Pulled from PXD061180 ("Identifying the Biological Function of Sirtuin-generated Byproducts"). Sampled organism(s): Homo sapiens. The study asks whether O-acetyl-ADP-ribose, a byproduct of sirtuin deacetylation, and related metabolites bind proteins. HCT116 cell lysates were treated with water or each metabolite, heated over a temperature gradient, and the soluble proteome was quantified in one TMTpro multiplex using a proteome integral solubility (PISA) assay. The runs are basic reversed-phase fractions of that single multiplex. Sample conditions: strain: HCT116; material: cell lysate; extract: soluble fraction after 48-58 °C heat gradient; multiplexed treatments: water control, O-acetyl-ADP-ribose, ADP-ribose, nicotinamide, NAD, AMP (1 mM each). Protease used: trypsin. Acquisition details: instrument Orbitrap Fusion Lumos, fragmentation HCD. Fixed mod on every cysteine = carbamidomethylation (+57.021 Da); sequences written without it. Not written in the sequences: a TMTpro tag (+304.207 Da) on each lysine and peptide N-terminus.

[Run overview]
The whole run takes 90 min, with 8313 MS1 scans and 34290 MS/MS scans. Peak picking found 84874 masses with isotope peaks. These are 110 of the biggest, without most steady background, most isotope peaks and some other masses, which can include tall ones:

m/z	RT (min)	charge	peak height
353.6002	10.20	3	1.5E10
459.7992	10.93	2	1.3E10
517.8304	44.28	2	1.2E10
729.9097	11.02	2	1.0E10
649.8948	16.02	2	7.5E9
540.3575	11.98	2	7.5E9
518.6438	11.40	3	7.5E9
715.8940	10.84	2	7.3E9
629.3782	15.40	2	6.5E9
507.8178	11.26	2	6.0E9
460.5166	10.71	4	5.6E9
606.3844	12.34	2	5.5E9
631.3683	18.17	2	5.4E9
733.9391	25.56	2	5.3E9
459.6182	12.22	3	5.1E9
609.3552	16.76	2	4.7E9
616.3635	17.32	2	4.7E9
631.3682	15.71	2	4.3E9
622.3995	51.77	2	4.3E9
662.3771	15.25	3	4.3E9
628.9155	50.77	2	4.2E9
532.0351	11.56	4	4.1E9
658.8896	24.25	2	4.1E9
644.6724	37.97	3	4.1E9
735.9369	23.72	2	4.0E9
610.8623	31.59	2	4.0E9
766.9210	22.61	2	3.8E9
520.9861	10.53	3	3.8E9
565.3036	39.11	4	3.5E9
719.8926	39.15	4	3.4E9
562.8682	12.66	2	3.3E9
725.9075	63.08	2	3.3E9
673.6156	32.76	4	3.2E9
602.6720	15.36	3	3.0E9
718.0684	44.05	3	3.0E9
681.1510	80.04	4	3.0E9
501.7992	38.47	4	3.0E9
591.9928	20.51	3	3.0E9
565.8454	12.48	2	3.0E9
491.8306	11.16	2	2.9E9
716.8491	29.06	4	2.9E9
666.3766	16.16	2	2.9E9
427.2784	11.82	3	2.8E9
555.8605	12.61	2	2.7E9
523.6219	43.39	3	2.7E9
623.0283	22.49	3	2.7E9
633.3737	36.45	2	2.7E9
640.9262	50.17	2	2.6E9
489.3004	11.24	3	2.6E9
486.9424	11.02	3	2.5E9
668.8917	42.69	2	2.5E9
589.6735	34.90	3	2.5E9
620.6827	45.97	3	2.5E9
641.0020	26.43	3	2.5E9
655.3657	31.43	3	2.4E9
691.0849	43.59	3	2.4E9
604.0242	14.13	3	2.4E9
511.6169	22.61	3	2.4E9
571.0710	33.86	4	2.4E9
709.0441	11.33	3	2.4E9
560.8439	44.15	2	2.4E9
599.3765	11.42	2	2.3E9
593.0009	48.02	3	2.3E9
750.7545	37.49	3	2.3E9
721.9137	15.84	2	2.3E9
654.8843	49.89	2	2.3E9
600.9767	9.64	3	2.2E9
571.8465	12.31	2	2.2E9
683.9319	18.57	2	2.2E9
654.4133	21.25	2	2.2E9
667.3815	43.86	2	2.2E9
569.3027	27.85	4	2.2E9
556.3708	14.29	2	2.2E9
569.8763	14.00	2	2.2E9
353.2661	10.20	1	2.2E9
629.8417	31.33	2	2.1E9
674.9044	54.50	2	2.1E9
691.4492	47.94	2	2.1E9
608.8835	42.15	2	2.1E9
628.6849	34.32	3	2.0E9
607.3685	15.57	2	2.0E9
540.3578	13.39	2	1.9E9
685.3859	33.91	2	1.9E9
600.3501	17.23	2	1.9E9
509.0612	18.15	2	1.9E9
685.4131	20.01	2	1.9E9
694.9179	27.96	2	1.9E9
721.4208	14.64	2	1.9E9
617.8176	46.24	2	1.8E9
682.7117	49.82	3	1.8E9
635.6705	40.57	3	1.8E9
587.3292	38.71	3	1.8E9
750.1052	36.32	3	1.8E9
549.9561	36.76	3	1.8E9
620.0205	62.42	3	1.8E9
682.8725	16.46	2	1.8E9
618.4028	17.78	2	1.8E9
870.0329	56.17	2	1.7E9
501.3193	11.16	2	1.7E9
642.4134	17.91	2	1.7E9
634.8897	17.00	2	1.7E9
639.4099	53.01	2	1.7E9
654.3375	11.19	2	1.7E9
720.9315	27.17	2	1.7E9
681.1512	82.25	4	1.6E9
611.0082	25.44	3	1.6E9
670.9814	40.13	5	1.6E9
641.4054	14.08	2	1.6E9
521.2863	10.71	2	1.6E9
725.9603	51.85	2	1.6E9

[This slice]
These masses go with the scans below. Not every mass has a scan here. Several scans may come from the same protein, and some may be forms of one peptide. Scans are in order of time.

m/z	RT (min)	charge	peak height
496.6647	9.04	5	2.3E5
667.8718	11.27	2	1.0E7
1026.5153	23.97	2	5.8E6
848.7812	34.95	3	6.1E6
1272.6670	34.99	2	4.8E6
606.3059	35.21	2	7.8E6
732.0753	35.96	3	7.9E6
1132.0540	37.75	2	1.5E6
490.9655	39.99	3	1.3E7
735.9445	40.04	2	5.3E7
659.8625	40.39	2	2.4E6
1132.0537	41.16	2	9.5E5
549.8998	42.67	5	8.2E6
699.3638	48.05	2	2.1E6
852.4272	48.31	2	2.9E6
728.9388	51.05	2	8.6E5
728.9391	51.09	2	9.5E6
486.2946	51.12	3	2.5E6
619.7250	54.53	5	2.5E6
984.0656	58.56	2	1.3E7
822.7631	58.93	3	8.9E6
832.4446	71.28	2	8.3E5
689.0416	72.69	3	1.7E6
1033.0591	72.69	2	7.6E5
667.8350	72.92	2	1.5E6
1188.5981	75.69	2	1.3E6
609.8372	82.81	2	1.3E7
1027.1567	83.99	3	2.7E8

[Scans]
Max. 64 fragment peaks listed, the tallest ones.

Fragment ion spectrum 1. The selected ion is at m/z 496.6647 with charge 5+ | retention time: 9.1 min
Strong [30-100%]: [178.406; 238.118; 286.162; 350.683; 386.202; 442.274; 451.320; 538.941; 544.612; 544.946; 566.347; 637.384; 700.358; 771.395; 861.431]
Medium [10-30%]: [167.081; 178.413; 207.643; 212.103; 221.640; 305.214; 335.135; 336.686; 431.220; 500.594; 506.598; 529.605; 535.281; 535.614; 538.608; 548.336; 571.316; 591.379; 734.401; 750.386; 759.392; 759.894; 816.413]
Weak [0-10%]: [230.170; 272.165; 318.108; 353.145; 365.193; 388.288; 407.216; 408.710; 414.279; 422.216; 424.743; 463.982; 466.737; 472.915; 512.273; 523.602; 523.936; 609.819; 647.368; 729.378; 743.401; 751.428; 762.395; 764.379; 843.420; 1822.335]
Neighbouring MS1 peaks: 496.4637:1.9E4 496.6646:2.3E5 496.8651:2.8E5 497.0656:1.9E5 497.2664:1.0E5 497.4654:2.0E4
Interpretation: HEEAPGHRPTTNPNAS[+27.9949]K (prob. 90%)
Identified fragments: [(451.320, "y1"), (350.683, "b3++"), (544.946, "b12+++ M+1"), (566.347, "y2"), (544.612, "b12+++"), (386.202, "b4++"), (637.384, "y3"), (442.274, "b1"), (771.395, "b4"), (286.162, "b2++"), (700.358, "b3"), (816.413, "b12++"), (212.103, "NP internal"), (221.640, "b1++"), (548.336, "y2-H2O"), (305.214, "cleaved tag"), (506.598, "b11+++"), (750.386, "b11-H2O++"), (571.316, "b2"), (759.894, "b11++ M+1"), (734.401, "y4-NH3"), (759.392, "b11++"), (609.819, "b8++"), (424.743, "y5++"), (743.401, "a4"), (414.279, "a1"), (472.915, "b10+++"), (751.428, "y4")]

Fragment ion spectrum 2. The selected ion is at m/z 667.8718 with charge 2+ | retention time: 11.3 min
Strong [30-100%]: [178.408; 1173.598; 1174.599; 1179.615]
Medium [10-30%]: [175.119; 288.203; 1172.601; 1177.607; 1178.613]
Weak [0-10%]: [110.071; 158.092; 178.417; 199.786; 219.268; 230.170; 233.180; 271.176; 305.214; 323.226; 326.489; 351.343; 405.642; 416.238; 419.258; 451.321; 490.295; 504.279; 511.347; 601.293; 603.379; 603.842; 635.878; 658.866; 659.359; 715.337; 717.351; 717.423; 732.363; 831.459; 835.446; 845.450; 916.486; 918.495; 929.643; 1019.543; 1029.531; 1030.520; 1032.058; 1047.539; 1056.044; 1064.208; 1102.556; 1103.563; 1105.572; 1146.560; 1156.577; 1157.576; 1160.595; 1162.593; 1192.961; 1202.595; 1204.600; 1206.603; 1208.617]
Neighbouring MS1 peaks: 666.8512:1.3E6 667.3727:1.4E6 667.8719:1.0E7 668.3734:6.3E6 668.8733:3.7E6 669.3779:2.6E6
Interpretation: NAINNSEIR (prob. 99%)
Identified fragments: [(288.203, "y2"), (175.119, "y1"), (1047.539, "b7"), (603.379, "b3"), (916.486, "y8"), (659.359, "prec-NH3++"), (271.176, "y2-NH3"), (490.295, "b2"), (717.423, "b4"), (1030.520, "b7-NH3"), (419.258, "b1"), (658.866, "prec-H2O++"), (732.363, "y6"), (715.337, "y6-NH3"), (918.495, "b6"), (831.459, "b5"), (158.092, "y1-NH3"), (305.214, "cleaved tag"), (845.450, "y7"), (601.293, "y5-NH3"), (1029.531, "b7-H2O"), (1019.543, "a7"), (504.279, "y4")]

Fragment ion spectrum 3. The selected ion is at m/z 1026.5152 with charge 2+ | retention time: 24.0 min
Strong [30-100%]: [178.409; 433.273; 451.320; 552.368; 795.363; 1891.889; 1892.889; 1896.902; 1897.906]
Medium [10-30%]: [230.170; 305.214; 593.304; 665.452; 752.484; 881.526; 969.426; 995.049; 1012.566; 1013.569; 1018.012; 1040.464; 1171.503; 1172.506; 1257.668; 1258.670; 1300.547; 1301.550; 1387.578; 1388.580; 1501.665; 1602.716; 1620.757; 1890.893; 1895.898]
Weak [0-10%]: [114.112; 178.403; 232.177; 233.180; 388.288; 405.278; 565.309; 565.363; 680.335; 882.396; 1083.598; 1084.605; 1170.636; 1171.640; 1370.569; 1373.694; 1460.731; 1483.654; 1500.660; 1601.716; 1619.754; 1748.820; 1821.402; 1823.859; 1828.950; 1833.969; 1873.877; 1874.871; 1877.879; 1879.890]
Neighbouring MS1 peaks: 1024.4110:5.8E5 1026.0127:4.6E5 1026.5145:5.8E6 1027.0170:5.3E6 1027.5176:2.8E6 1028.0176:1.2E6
Interpretation: QCSDSSAMESLTK (prob. 99%)
Identified fragments: [(451.320, "y1"), (433.273, "b1"), (552.368, "y2"), (795.363, "b4"), (1301.550, "b9 M+1"), (752.484, "y4"), (1258.670, "y9 M+1"), (305.214, "cleaved tag"), (1040.464, "b7"), (1300.547, "b9"), (1257.668, "y9"), (1172.506, "b8 M+1"), (1171.503, "b8"), (881.526, "y5"), (1013.569, "y6 M+1"), (1012.566, "y6"), (665.452, "y3"), (969.426, "b6"), (593.304, "b2"), (1387.578, "b10"), (882.396, "b5"), (1084.605, "y7 M+1"), (405.278, "a1"), (1083.598, "y7"), (1619.754, "y12"), (1500.660, "b11"), (680.335, "b3"), (1601.716, "b12"), (565.309, "a2"), (1170.636, "y8")]

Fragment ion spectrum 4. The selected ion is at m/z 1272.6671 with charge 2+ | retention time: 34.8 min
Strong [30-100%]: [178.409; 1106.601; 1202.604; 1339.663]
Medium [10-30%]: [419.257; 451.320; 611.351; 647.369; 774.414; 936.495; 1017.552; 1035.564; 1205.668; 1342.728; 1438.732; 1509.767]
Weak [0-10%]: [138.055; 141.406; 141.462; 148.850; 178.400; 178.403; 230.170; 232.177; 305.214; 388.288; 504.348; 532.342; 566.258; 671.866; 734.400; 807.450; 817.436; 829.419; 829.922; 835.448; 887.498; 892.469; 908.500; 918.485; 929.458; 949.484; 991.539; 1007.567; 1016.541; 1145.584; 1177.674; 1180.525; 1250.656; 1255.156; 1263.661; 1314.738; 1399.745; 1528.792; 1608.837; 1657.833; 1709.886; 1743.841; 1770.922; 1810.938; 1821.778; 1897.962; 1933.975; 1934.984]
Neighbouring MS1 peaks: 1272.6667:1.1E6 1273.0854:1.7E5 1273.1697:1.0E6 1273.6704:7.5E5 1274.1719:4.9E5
Interpretation: NLDSTTVAVHGEEIYCK (prob. 99%)
Identified fragments: [(1339.663, "y8"), (1106.601, "b8"), (1202.604, "y7"), (1205.668, "b9"), (647.369, "b3"), (774.414, "y3"), (1035.564, "b7"), (1509.767, "y10"), (611.351, "y2"), (936.495, "b6"), (451.320, "y1"), (1017.552, "b7-H2O"), (1438.732, "y9"), (419.257, "b1"), (1342.728, "b10"), (835.448, "b5"), (1657.833, "b13"), (1016.541, "y5"), (887.498, "y4"), (918.485, "b6-H2O"), (1897.962, "y14"), (1263.661, "prec-H2O++"), (532.342, "b2"), (1145.584, "y6"), (1528.792, "b12"), (734.400, "b4"), (1608.837, "y11"), (1709.886, "y12"), (1770.922, "b14"), (305.214, "cleaved tag"), (829.922, "b13++ M+1"), (1934.984, "b15 M+1"), (817.436, "b5-H2O"), (829.419, "b13++"), (1314.738, "a10"), (1177.674, "a9"), (908.500, "a6"), (504.348, "a2"), (1399.745, "b11"), (949.484, "y14++"), (1007.567, "a7"), (807.450, "a5"), (671.866, "b10++"), (1810.938, "y13"), (1933.975, "b15")]

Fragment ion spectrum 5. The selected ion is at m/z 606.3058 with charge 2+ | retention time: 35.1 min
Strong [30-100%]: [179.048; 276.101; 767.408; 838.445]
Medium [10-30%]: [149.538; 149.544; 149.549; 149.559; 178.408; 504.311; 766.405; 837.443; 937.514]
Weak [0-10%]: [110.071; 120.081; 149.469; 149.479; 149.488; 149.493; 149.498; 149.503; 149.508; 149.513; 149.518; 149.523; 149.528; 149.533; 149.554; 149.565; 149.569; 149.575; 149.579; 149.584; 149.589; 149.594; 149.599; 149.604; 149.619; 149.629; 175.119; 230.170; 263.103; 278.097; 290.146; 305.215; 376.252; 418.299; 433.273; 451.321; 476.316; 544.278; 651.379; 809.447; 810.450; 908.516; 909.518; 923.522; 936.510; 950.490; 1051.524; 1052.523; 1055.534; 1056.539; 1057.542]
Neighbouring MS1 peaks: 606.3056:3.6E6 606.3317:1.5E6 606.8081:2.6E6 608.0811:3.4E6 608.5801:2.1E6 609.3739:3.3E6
Interpretation: AGAFDAVPC (prob. 99%)
Identified fragments: [(276.101, "y2"), (179.048, "y1"), (766.405, "b5"), (837.443, "b6"), (504.311, "b3"), (376.252, "b1"), (651.379, "b4"), (120.081, "imm F"), (936.510, "b7"), (305.215, "cleaved tag"), (433.273, "b2"), (908.516, "a7"), (809.447, "a6"), (476.316, "a3")]

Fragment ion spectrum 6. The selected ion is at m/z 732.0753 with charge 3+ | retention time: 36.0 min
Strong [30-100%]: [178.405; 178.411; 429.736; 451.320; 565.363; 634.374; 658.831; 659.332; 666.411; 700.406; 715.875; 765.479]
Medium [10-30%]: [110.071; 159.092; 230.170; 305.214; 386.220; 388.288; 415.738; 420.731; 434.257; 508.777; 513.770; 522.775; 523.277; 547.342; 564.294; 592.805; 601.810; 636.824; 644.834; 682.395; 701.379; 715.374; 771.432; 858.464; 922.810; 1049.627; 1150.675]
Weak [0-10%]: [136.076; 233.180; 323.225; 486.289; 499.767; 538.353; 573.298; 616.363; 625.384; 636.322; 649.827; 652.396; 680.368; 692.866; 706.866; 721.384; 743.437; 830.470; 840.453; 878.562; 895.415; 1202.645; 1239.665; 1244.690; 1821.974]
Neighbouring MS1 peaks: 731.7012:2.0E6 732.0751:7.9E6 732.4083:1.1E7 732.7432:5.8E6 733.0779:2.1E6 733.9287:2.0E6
Interpretation: EISHSWTGNLVTNK (prob. 99%)
Identified fragments: [(666.411, "y3"), (659.332, "b9++ M+1"), (429.736, "b5++"), (658.831, "b9++"), (765.479, "y4"), (451.320, "y1"), (565.363, "y2"), (715.875, "b10++ M+1"), (634.374, "b3"), (420.731, "b5-H2O++"), (715.374, "b10++"), (386.220, "b4++"), (110.071, "imm H"), (564.294, "b7-H2O++"), (771.432, "b4"), (858.464, "b5"), (159.092, "imm W"), (305.214, "cleaved tag"), (434.257, "b1"), (601.810, "b8++"), (547.342, "b2"), (513.770, "b6-H2O++"), (1049.627, "y7"), (523.277, "b6++ M+1"), (592.805, "b8-H2O++"), (522.775, "b6++"), (1150.675, "y8"), (649.827, "b9-H2O++"), (743.437, "a4"), (878.562, "y5"), (706.866, "b10-NH3++"), (573.298, "b7++"), (830.470, "a5"), (840.453, "b5-H2O"), (616.363, "b3-H2O")]

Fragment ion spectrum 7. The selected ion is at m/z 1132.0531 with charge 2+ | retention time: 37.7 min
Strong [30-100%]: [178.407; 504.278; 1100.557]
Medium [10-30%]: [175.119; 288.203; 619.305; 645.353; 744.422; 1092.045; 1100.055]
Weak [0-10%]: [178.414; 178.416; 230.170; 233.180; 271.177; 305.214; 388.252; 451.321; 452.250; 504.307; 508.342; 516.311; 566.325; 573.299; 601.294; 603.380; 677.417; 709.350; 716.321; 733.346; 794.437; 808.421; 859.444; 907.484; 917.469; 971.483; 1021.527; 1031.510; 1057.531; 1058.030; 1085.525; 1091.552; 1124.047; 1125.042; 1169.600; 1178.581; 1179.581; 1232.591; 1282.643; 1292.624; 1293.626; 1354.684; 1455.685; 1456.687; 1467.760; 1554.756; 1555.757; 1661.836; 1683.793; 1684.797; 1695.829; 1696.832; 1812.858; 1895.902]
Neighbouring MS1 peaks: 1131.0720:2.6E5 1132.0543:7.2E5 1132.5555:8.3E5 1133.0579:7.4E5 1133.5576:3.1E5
Compared with scan 2, this peptide measures about 928.36 Da heavier. The peaks in common include scan 2's y1, y2 and y4.
Interpretation: M[+15.9949]QEVYNFNAINN[+0.9840]SEIR (prob. 99%)
Identified fragments: [(504.278, "y4"), (288.203, "y2"), (1100.055, "prec-CH4SO++"), (619.305, "y5"), (645.353, "b3-CH4SO"), (175.119, "y1"), (744.422, "b4-CH4SO"), (1456.687, "y12 M+1"), (1555.757, "y13 M+1"), (1455.685, "y12"), (709.350, "b3"), (808.421, "b4"), (452.250, "b1"), (305.214, "cleaved tag"), (1293.626, "y11 M+1"), (601.294, "y5-H2O"), (1021.527, "b6-CH4SO"), (1684.797, "y14 M+1"), (1554.756, "y13"), (1057.531, "a6"), (1232.591, "b7"), (907.484, "b5-CH4SO"), (516.311, "b2-CH4SO"), (1031.510, "y9"), (733.346, "y6"), (1292.624, "y11"), (1695.829, "b12-CH4SO"), (971.483, "b5"), (1282.643, "b8-CH4SO"), (1683.793, "y14"), (271.177, "y2-NH3"), (1085.525, "b6"), (716.321, "y6-NH3"), (1178.581, "y10"), (917.469, "y8")]

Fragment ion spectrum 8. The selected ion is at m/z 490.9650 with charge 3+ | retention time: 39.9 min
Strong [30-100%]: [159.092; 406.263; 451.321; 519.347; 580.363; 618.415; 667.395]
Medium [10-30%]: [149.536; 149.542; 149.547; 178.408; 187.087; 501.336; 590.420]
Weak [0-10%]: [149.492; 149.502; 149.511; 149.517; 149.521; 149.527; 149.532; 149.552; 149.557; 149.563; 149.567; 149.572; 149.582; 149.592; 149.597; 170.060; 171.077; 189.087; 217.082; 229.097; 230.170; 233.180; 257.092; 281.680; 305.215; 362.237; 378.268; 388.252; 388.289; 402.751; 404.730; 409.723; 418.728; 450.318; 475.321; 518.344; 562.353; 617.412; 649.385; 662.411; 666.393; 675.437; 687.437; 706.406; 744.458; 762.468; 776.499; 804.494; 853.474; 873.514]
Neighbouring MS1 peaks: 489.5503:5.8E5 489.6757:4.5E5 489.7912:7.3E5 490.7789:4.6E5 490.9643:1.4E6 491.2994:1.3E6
Interpretation: TLVWSEK (prob. 99%)
Identified fragments: [(159.092, "imm W"), (618.415, "b3"), (519.347, "b2"), (451.321, "y1"), (667.395, "y3"), (406.263, "b1"), (580.363, "y2"), (590.420, "a3"), (501.336, "b2-H2O"), (305.215, "cleaved tag"), (189.087, "SE-CO internal"), (853.474, "y4"), (562.353, "y2-H2O"), (649.385, "y3-H2O"), (281.680, "y2-H2O++"), (804.494, "b4"), (217.082, "SE internal"), (418.728, "y4-NH3++"), (873.514, "b5-H2O"), (378.268, "a1"), (776.499, "a4")]

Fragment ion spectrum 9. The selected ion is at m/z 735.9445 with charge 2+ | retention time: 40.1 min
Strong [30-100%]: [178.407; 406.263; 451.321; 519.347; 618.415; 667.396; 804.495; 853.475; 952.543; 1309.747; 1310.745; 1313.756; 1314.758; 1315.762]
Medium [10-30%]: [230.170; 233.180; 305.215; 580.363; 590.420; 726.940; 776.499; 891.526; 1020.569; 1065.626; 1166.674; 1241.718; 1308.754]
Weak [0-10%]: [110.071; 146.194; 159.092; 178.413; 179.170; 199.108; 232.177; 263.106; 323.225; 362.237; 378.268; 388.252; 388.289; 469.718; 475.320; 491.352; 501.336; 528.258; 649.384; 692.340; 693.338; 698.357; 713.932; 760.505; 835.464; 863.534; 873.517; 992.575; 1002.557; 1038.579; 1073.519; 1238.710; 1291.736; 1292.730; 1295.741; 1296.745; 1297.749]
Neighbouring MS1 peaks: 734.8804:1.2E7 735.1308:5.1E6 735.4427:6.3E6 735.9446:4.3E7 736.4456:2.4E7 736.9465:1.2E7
The same neutral mass as scan 8, at another charge and at about the same time. Shared peaks include scan 8's b1, b2, b3, b4, y1, y2, y3 and y4.
Interpretation: TLVWSEK (prob. 99%)
Identified fragments: [(618.415, "b3"), (853.475, "y4"), (519.347, "b2"), (667.396, "y3"), (406.263, "b1"), (451.321, "y1"), (804.495, "b4"), (952.543, "y5"), (1065.626, "y6"), (580.363, "y2"), (1020.569, "b6"), (305.215, "cleaved tag"), (891.526, "b5"), (590.420, "a3"), (726.940, "prec-H2O++"), (776.499, "a4"), (501.336, "b2-H2O"), (491.352, "a2"), (1002.557, "b6-H2O"), (378.268, "a1"), (835.464, "y4-H2O"), (873.517, "b5-H2O"), (159.092, "imm W"), (992.575, "a6"), (863.534, "a5"), (649.384, "y3-H2O")]

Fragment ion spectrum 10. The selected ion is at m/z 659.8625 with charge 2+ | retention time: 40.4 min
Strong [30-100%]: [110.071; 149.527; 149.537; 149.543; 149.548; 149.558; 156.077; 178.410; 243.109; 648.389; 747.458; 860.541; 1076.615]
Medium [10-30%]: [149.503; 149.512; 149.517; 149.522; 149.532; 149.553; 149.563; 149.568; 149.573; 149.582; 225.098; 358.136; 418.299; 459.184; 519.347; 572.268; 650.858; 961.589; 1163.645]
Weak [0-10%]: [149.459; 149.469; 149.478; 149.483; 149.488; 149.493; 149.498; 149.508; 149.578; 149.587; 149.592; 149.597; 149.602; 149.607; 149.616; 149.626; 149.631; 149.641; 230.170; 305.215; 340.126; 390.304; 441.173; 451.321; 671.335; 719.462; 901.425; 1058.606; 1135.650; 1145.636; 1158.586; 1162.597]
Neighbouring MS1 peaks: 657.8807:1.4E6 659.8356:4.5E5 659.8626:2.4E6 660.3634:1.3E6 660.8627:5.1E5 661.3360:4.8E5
Interpretation: LTEVLTDSH (prob. 99%)
Identified fragments: [(156.077, "y1"), (747.458, "b4"), (648.389, "b3"), (243.109, "y2"), (1076.615, "b7"), (110.071, "imm H"), (860.541, "b5"), (225.098, "y2-H2O"), (418.299, "b1"), (459.184, "y4"), (1163.645, "b8"), (358.136, "y3"), (650.858, "prec-H2O++"), (961.589, "b6"), (572.268, "y5"), (519.347, "b2"), (719.462, "a4"), (305.215, "cleaved tag"), (1135.650, "a8"), (901.425, "y8"), (1145.636, "b8-H2O"), (441.173, "y4-H2O"), (390.304, "a1"), (1058.606, "b7-H2O"), (340.126, "y3-H2O"), (671.335, "y6")]

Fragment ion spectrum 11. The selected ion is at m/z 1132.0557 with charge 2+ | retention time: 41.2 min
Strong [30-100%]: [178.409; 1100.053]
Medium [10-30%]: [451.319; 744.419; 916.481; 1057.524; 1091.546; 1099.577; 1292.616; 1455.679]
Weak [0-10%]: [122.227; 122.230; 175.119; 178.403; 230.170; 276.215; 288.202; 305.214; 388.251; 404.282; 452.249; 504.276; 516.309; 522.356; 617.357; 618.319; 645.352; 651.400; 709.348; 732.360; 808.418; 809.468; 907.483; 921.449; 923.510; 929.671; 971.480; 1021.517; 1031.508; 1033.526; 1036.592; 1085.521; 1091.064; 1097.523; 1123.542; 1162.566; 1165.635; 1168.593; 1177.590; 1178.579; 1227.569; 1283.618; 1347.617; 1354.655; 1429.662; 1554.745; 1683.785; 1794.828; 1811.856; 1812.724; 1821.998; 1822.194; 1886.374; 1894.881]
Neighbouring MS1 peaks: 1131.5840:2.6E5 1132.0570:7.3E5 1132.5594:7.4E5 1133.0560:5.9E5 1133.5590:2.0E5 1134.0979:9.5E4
Same precursor as scan 7, but 4 min later. A modification may sit on another residue here, which would move the fragments between the two sites. Shared peaks include that scan's y2, y4, y9, y10, y11, y12, y13 and y14.
Interpretation: M[+15.9949]QEVYNFN[+0.9840]AINNSEIR (prob. 99%)
Identified fragments: [(1100.053, "prec-CH4SO++"), (916.481, "y8"), (1455.679, "y12"), (1057.524, "a6"), (744.419, "b4-CH4SO"), (1292.616, "y11"), (452.249, "b1"), (504.276, "y4"), (1554.745, "y13"), (288.202, "y2"), (645.352, "b3-CH4SO"), (175.119, "y1"), (709.348, "b3"), (1031.508, "y9"), (305.214, "cleaved tag"), (808.418, "b4"), (1123.542, "prec-NH3++"), (1811.856, "y15"), (907.483, "b5-CH4SO"), (1178.579, "y10"), (1283.618, "b8-CH4SO"), (1683.785, "y14"), (971.480, "b5"), (1794.828, "y15-NH3"), (516.309, "b2-CH4SO"), (732.360, "y6"), (618.319, "y5"), (1347.617, "b8"), (1085.521, "b6"), (1168.593, "b7-CH4SO"), (1354.655, "b9-CH4SO")]

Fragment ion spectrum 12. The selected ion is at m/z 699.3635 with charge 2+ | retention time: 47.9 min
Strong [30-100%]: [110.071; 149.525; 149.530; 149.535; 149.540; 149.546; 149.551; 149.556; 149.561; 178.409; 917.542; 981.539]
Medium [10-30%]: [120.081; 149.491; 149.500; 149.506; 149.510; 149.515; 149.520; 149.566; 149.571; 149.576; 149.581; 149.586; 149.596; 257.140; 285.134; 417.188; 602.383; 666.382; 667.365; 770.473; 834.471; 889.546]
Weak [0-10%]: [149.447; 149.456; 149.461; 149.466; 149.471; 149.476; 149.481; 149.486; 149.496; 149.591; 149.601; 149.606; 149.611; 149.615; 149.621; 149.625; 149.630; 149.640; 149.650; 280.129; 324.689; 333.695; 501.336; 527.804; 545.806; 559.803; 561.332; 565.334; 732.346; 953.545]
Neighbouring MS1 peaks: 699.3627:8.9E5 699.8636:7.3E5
Interpretation: M[+15.9949]LTPAFHFN (prob. 50%) or anything else (prob. 50%)
Identified fragments: [(110.071, "imm H"), (981.539, "b6"), (917.542, "b6-CH4SO"), (666.382, "b3"), (834.471, "b5"), (770.473, "b5-CH4SO"), (602.383, "b3-CH4SO"), (417.188, "y3"), (667.365, "prec-CH4SO++"), (120.081, "imm F"), (953.545, "a6"), (565.334, "b2"), (559.803, "b7++"), (732.346, "y6"), (280.129, "y2"), (501.336, "b2-CH4SO")]

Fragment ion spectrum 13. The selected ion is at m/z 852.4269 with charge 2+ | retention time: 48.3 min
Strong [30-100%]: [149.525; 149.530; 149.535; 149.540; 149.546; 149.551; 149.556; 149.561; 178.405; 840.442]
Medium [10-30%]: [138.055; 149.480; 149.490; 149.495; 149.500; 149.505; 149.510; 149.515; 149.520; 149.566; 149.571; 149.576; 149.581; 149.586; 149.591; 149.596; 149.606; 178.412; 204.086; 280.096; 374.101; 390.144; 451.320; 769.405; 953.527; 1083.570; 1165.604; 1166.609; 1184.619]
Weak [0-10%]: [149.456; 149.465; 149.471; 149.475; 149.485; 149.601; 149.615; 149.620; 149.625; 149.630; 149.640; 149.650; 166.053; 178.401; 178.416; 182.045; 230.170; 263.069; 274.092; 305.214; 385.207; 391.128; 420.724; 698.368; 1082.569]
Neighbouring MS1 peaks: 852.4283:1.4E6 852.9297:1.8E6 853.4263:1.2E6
Interpretation: TYEAALETIQNM[+15.9949] (prob. 90%)
Identified fragments: [(840.442, "b5"), (769.405, "b4"), (953.527, "b6"), (280.096, "y2"), (1166.609, "b8-H2O M+1"), (390.144, "y3-H2O"), (1165.604, "b8-H2O"), (698.368, "b3"), (1082.569, "b7"), (263.069, "y2-NH3"), (166.053, "y1"), (305.214, "cleaved tag"), (391.128, "y3-NH3")]

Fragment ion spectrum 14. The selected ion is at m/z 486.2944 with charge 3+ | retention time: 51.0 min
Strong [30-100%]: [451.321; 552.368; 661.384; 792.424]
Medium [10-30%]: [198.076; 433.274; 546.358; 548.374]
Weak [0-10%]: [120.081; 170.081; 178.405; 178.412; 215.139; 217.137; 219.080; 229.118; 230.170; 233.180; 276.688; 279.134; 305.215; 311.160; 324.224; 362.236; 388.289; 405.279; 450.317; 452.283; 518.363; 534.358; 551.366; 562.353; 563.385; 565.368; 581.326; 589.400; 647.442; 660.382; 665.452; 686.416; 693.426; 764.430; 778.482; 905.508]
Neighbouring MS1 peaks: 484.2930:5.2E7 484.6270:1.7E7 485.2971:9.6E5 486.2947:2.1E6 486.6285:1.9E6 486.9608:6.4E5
Interpretation: GALDMLTK (prob. 99%)
Identified fragments: [(661.384, "b4"), (552.368, "y2"), (451.321, "y1"), (792.424, "b5"), (433.274, "b2"), (546.358, "b3"), (665.452, "y3"), (764.430, "a5"), (647.442, "y3-H2O"), (305.215, "cleaved tag"), (362.236, "b1"), (276.688, "y2++"), (405.279, "a2"), (534.358, "y2-H2O"), (229.118, "LD internal"), (324.224, "y3-H2O++"), (215.139, "LT internal"), (518.363, "a3"), (905.508, "b6"), (778.482, "y4-H2O")]

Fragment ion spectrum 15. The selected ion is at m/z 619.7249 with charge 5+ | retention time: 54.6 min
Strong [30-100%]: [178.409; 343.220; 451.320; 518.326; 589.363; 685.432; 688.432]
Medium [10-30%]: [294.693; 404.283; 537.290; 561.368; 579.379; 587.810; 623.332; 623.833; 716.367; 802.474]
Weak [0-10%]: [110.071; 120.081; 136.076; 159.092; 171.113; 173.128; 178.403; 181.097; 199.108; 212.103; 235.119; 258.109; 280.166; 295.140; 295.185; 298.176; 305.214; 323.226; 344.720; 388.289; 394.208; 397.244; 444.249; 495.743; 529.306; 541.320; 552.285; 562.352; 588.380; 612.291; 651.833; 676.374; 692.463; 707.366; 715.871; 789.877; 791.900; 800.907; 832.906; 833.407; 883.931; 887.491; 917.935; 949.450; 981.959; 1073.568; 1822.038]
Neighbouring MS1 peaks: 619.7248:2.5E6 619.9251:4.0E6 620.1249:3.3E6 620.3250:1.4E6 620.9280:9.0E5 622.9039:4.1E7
Interpretation: VNAVNPTVVMTSM[+15.9949]GQATWSDPHK (prob. 85%) or VNAVNPTVVM[+15.9949]TSMGQATWSDPHK (prob. 15%)
The fragments leave the site open.
Identified fragments for the first candidate: [(589.363, "b3"), (343.220, "y3++"), (451.320, "y1"), (685.432, "y3"), (518.326, "b2"), (688.432, "b4"), (802.474, "b5"), (294.693, "y2++"), (587.810, "y7++"), (623.833, "y8++ M+1"), (623.332, "y8++"), (716.367, "y10++ M+1"), (404.283, "b1"), (561.368, "a3"), (537.290, "y6++"), (235.119, "PH internal"), (715.871, "y10++"), (280.166, "PTV-H2O internal"), (159.092, "imm W"), (305.214, "cleaved tag"), (397.244, "PTVV internal"), (298.176, "PTV internal"), (588.380, "y2"), (181.097, "PT-H2O internal"), (887.491, "y5"), (199.108, "PT internal"), (1073.568, "y6"), (444.249, "y5++"), (833.407, "y12++ M+1"), (171.113, "AV internal"), (212.103, "NP internal"), (110.071, "imm H"), (832.906, "y12++"), (800.907, "y12-CH4SO++")]

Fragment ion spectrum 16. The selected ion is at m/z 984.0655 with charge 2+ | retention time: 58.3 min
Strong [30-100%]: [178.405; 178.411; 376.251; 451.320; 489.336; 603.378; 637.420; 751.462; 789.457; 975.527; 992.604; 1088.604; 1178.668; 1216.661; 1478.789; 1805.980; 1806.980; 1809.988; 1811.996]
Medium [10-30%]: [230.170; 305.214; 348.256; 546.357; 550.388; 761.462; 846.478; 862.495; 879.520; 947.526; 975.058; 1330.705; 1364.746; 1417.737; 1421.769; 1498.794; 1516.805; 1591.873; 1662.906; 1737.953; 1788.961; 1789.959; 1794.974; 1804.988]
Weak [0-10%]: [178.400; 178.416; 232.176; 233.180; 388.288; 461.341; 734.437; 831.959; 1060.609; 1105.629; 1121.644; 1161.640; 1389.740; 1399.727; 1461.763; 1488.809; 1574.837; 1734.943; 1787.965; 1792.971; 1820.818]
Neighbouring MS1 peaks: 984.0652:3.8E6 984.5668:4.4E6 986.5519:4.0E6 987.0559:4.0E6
Interpretation: ALGGWGELQNSVK (prob. 99%)
Identified fragments: [(451.320, "y1"), (376.251, "b1"), (975.527, "b7"), (1088.604, "b8"), (489.336, "b2"), (751.462, "y4"), (637.420, "y3"), (1216.661, "b9"), (1178.668, "y8"), (1478.789, "y11"), (992.604, "y6"), (789.457, "b5"), (603.378, "b4"), (1417.737, "b11"), (550.388, "y2"), (1330.705, "b10"), (546.357, "b3"), (1591.873, "y12"), (879.520, "y5"), (305.214, "cleaved tag"), (1516.805, "b12"), (761.462, "a5"), (846.478, "b6"), (975.058, "prec-H2O++"), (348.256, "a1"), (1421.769, "y10"), (1498.794, "b12-H2O"), (1364.746, "y9"), (862.495, "y5-NH3"), (947.526, "a7"), (1399.727, "b11-H2O"), (1121.644, "y7"), (461.341, "a2"), (1488.809, "a12"), (1574.837, "y12-NH3"), (1461.763, "y11-NH3"), (1060.609, "a8"), (1161.640, "y8-NH3"), (1389.740, "a11"), (734.437, "y4-NH3")]

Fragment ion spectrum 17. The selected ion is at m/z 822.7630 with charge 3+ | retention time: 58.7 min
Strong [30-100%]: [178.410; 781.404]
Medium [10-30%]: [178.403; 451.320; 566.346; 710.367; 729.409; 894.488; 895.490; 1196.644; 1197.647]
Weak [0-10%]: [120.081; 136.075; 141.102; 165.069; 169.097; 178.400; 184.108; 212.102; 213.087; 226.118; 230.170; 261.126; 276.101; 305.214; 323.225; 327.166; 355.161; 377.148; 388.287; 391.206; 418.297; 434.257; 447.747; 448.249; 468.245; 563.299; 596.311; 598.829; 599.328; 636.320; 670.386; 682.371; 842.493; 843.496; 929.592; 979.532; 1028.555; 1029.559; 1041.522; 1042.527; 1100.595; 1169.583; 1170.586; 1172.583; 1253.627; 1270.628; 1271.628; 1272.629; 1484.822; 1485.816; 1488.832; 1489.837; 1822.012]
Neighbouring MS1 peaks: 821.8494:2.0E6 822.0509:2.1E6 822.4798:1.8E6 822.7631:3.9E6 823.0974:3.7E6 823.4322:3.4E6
Interpretation: EEFAIM[+15.9949]QTPAGELYDK (prob. 99%)
Identified fragments: [(781.404, "b4"), (451.320, "y1"), (894.488, "b5"), (729.409, "y3"), (566.346, "y2"), (710.367, "b3"), (1196.644, "y8"), (843.496, "y4 M+1"), (563.299, "b2"), (355.161, "PAGE internal"), (842.493, "y4"), (1029.559, "y6 M+1"), (1028.555, "y6"), (226.118, "PAG internal"), (1041.522, "b6"), (305.214, "cleaved tag"), (1170.586, "b7 M+1"), (1272.629, "b8 M+2"), (377.148, "M[+15.9949]QT internal"), (120.081, "imm F"), (136.075, "imm Y"), (327.166, "QTP internal"), (1271.628, "b8 M+1"), (1169.583, "b7"), (434.257, "b1"), (598.829, "y8++"), (1270.628, "b8"), (682.371, "a3"), (468.245, "PAGEL internal")]

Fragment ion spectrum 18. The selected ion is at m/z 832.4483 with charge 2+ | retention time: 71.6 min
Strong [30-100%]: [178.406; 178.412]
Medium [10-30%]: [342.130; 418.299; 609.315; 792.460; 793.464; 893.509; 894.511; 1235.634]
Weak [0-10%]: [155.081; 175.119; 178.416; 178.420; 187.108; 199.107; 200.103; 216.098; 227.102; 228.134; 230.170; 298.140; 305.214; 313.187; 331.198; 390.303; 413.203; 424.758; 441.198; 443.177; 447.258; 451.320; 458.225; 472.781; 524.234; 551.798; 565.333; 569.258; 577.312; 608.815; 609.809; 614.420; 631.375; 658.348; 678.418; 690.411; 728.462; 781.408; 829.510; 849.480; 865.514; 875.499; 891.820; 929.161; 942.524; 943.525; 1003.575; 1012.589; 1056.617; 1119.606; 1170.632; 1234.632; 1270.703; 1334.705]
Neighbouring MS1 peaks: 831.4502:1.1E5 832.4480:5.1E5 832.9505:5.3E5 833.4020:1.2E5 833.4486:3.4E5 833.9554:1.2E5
Interpretation: IM[+15.9949]LNTPEDVQAL (prob. 99%)
Identified fragments: [(893.509, "b5"), (793.464, "b4 M+1"), (792.460, "b4"), (418.299, "b1"), (313.187, "y3-H2O"), (678.418, "b3"), (565.333, "b2"), (829.510, "b5-CH4SO"), (1170.632, "b8-CH4SO"), (1234.632, "b8"), (728.462, "b4-CH4SO"), (875.499, "b5-H2O"), (305.214, "cleaved tag"), (865.514, "a5"), (331.198, "y3"), (390.303, "a1"), (614.420, "b3-CH4SO"), (1119.606, "b7")]

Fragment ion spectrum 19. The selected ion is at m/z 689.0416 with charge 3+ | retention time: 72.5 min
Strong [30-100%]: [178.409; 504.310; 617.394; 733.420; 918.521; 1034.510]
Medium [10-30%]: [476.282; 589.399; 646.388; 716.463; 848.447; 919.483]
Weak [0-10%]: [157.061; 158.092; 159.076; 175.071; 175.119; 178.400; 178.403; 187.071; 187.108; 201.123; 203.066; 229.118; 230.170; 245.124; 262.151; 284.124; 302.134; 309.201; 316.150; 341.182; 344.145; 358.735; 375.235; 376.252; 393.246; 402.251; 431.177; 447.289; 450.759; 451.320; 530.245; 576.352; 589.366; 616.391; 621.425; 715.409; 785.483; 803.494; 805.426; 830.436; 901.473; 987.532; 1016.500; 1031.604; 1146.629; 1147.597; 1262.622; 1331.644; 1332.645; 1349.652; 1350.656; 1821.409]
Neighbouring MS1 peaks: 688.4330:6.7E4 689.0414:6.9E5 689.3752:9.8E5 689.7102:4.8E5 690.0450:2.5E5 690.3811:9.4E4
Interpretation: AAGLVSDLDADSGLTLSR (prob. 99%)
Identified fragments: [(617.394, "b4"), (1034.510, "y10"), (504.310, "b3"), (918.521, "b7"), (733.420, "y7"), (716.463, "b5"), (848.447, "y8"), (919.483, "y9"), (646.388, "y6"), (476.282, "y4"), (589.399, "a4"), (1350.656, "y13 M+1"), (376.252, "b1"), (1147.597, "y11"), (431.177, "SDLD internal"), (175.119, "y1"), (201.123, "LS internal"), (262.151, "y2"), (447.289, "b2"), (1349.652, "y13"), (803.494, "b6"), (229.118, "DL internal"), (375.235, "y3"), (203.066, "SD internal"), (1262.622, "y12"), (1016.500, "y10-H2O"), (284.124, "VSD-H2O internal"), (589.366, "y5"), (316.150, "SDL internal"), (344.145, "DLD internal"), (245.124, "y2-NH3"), (1332.645, "y13-H2O M+1"), (302.134, "VSD internal"), (830.436, "y8-H2O"), (159.076, "DA-CO internal"), (901.473, "y9-H2O"), (1146.629, "b9"), (175.071, "SD-CO internal"), (1031.604, "b8"), (715.409, "y7-H2O"), (785.483, "b6-H2O"), (158.092, "y1-NH3"), (1331.644, "y13-H2O"), (187.071, "DA internal"), (187.108, "VS internal")]

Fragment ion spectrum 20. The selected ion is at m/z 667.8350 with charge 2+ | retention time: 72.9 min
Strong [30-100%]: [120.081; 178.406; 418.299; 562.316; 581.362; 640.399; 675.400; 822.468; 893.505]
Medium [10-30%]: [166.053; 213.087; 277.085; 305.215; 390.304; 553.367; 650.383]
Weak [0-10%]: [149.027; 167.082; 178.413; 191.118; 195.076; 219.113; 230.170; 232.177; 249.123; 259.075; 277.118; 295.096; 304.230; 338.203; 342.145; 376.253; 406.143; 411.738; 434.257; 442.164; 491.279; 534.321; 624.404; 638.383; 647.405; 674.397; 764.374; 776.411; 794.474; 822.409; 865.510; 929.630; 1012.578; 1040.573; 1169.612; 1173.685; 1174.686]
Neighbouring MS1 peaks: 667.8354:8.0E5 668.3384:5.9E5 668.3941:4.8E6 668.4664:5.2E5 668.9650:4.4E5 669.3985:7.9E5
Interpretation: EGALFAFEM[+15.9949] (prob. 99%)
Identified fragments: [(675.400, "b4"), (120.081, "imm F"), (893.505, "b6"), (822.468, "b5"), (562.316, "b3"), (277.085, "y2-H2O"), (166.053, "y1"), (305.215, "cleaved tag"), (434.257, "b1"), (794.474, "a5"), (295.096, "y2"), (534.321, "a3"), (647.405, "a4"), (1012.578, "a7"), (1040.573, "b7"), (442.164, "y3"), (491.279, "b2"), (865.510, "a6"), (1169.612, "b8")]

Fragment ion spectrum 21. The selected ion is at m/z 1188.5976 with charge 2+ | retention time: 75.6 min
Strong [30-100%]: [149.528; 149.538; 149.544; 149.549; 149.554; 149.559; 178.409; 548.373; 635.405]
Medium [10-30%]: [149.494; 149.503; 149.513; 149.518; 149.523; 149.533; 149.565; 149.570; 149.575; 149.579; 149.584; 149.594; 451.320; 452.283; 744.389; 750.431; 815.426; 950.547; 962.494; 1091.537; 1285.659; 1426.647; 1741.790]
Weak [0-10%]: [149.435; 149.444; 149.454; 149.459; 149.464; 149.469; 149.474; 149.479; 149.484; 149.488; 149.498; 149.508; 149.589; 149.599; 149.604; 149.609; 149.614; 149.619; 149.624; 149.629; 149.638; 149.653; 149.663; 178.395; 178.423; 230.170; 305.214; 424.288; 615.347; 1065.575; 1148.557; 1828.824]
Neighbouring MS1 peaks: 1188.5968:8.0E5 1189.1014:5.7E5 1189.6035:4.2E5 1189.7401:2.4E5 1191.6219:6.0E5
Interpretation: FYEAFEGYDSIDSPK (prob. 99%)
Identified fragments: [(548.373, "y2"), (635.405, "y3"), (744.389, "b3"), (452.283, "b1"), (815.426, "b4"), (1091.537, "b6"), (1741.790, "b12"), (962.494, "b5"), (750.431, "y4"), (1426.647, "b9"), (950.547, "y6"), (451.320, "y1"), (1285.659, "y9"), (305.214, "cleaved tag"), (615.347, "b2"), (1148.557, "b7"), (1065.575, "y7"), (424.288, "a1"), (1828.824, "b13")]

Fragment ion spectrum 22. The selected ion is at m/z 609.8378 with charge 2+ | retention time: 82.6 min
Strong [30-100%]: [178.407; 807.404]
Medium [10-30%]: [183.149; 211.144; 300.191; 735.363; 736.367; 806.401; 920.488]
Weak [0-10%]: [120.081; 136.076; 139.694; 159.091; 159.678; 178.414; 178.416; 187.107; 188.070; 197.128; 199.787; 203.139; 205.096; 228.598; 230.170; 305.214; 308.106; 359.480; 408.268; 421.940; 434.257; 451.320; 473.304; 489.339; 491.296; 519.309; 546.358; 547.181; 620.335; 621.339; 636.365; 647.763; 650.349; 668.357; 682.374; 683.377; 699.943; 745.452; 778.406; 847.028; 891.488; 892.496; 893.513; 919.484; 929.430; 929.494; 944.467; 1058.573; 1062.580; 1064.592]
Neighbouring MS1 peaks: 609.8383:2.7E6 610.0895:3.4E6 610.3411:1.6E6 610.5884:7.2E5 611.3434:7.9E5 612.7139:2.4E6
Interpretation: WEDAIPLA (prob. 99%)
Identified fragments: [(300.191, "y3"), (806.401, "b4"), (735.363, "b3"), (919.484, "b5"), (203.139, "y2"), (305.214, "cleaved tag"), (778.406, "a4"), (491.296, "b1"), (891.488, "a5"), (159.091, "imm W"), (620.335, "b2")]

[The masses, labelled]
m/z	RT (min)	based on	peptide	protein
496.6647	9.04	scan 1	HEEAPGHRPTTNPNAS[+27.9949]K	CSRP1
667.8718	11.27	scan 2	NAINNSEIR	LTA4H
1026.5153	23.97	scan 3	QCSDSSAMESLTK	GCN1
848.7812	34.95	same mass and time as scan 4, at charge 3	NLDSTTVAVHGEEIYCK	CSRP1
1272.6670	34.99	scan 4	NLDSTTVAVHGEEIYCK	CSRP1
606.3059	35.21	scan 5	AGAFDAVPC	MTHFD1L
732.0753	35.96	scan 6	EISHSWTGNLVTNK	LTA4H
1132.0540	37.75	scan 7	M[+15.9949]QEVYNFNAINN[+0.9840]SEIR	LTA4H
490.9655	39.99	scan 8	TLVWSEK	LTA4H
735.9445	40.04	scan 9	TLVWSEK	LTA4H
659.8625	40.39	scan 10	LTEVLTDSH	GCN1
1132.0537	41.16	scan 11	M[+15.9949]QEVYNFN[+0.9840]AINNSEIR	LTA4H
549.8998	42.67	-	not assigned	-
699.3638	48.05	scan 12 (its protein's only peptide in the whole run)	M[+15.9949]LTPAFHFN (uncertain)	CYP4F11 (or a close relative), if the peptide is right (rests on one peptide)
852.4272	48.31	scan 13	TYEAALETIQNM[+15.9949]	PSMD11
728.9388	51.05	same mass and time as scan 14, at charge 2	GALDMLTK	DCXR
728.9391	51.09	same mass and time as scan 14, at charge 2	GALDMLTK	DCXR
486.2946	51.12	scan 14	GALDMLTK	DCXR
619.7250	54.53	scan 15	VNAVNPTVVMTSM[+15.9949]GQATWSDPHK (site uncertain)	DCXR
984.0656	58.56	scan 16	ALGGWGELQNSVK	LTA4H
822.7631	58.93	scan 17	EEFAIM[+15.9949]QTPAGELYDK	GCN1
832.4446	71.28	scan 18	IM[+15.9949]LNTPEDVQAL	PSMD11
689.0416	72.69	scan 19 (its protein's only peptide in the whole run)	AAGLVSDLDADSGLTLSR	TARS2 (rests on one peptide)
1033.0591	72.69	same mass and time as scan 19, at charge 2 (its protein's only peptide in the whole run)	AAGLVSDLDADSGLTLSR	TARS2 (rests on one peptide)
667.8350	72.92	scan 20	EGALFAFEM[+15.9949]	GCN1
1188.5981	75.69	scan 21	FYEAFEGYDSIDSPK	PSMD11
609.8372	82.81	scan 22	WEDAIPLA	LTA4H
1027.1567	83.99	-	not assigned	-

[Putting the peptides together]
- Scans 1 and 4: 2 peptides of Cysteine and glycine-rich protein 1 (CSRP1, P21291). These scans cover residues 43-59 and 92-108 of its 193 residues.
- Scans 2, 6, 7, 8, 9, 11, 16 and 22: 6 peptides of Leukotriene A-4 hydrolase (LTA4H, P09960). These scans cover residues 219-225, 297-310, 343-355, 521-536 and 548-555 of its 611 residues.
- Scans 3, 10, 17 and 20: 4 peptides of Stalled ribosome sensor GCN1 (GCN1, Q92616). These scans cover residues 328-340, 761-776, 1436-1444 and 1543-1551 of its 2671 residues.
- Scans 13, 18 and 21: 3 peptides of 26S proteasome non-ATPase regulatory subunit 11 (PSMD11, O00231). These scans cover residues 232-246, 259-270 and 396-407 of its 422 residues.
- Scans 14 and 15: 2 peptides of L-xylulose reductase (DCXR, Q7Z4W1). These scans cover residues 154-161 and 174-196 of its 244 residues.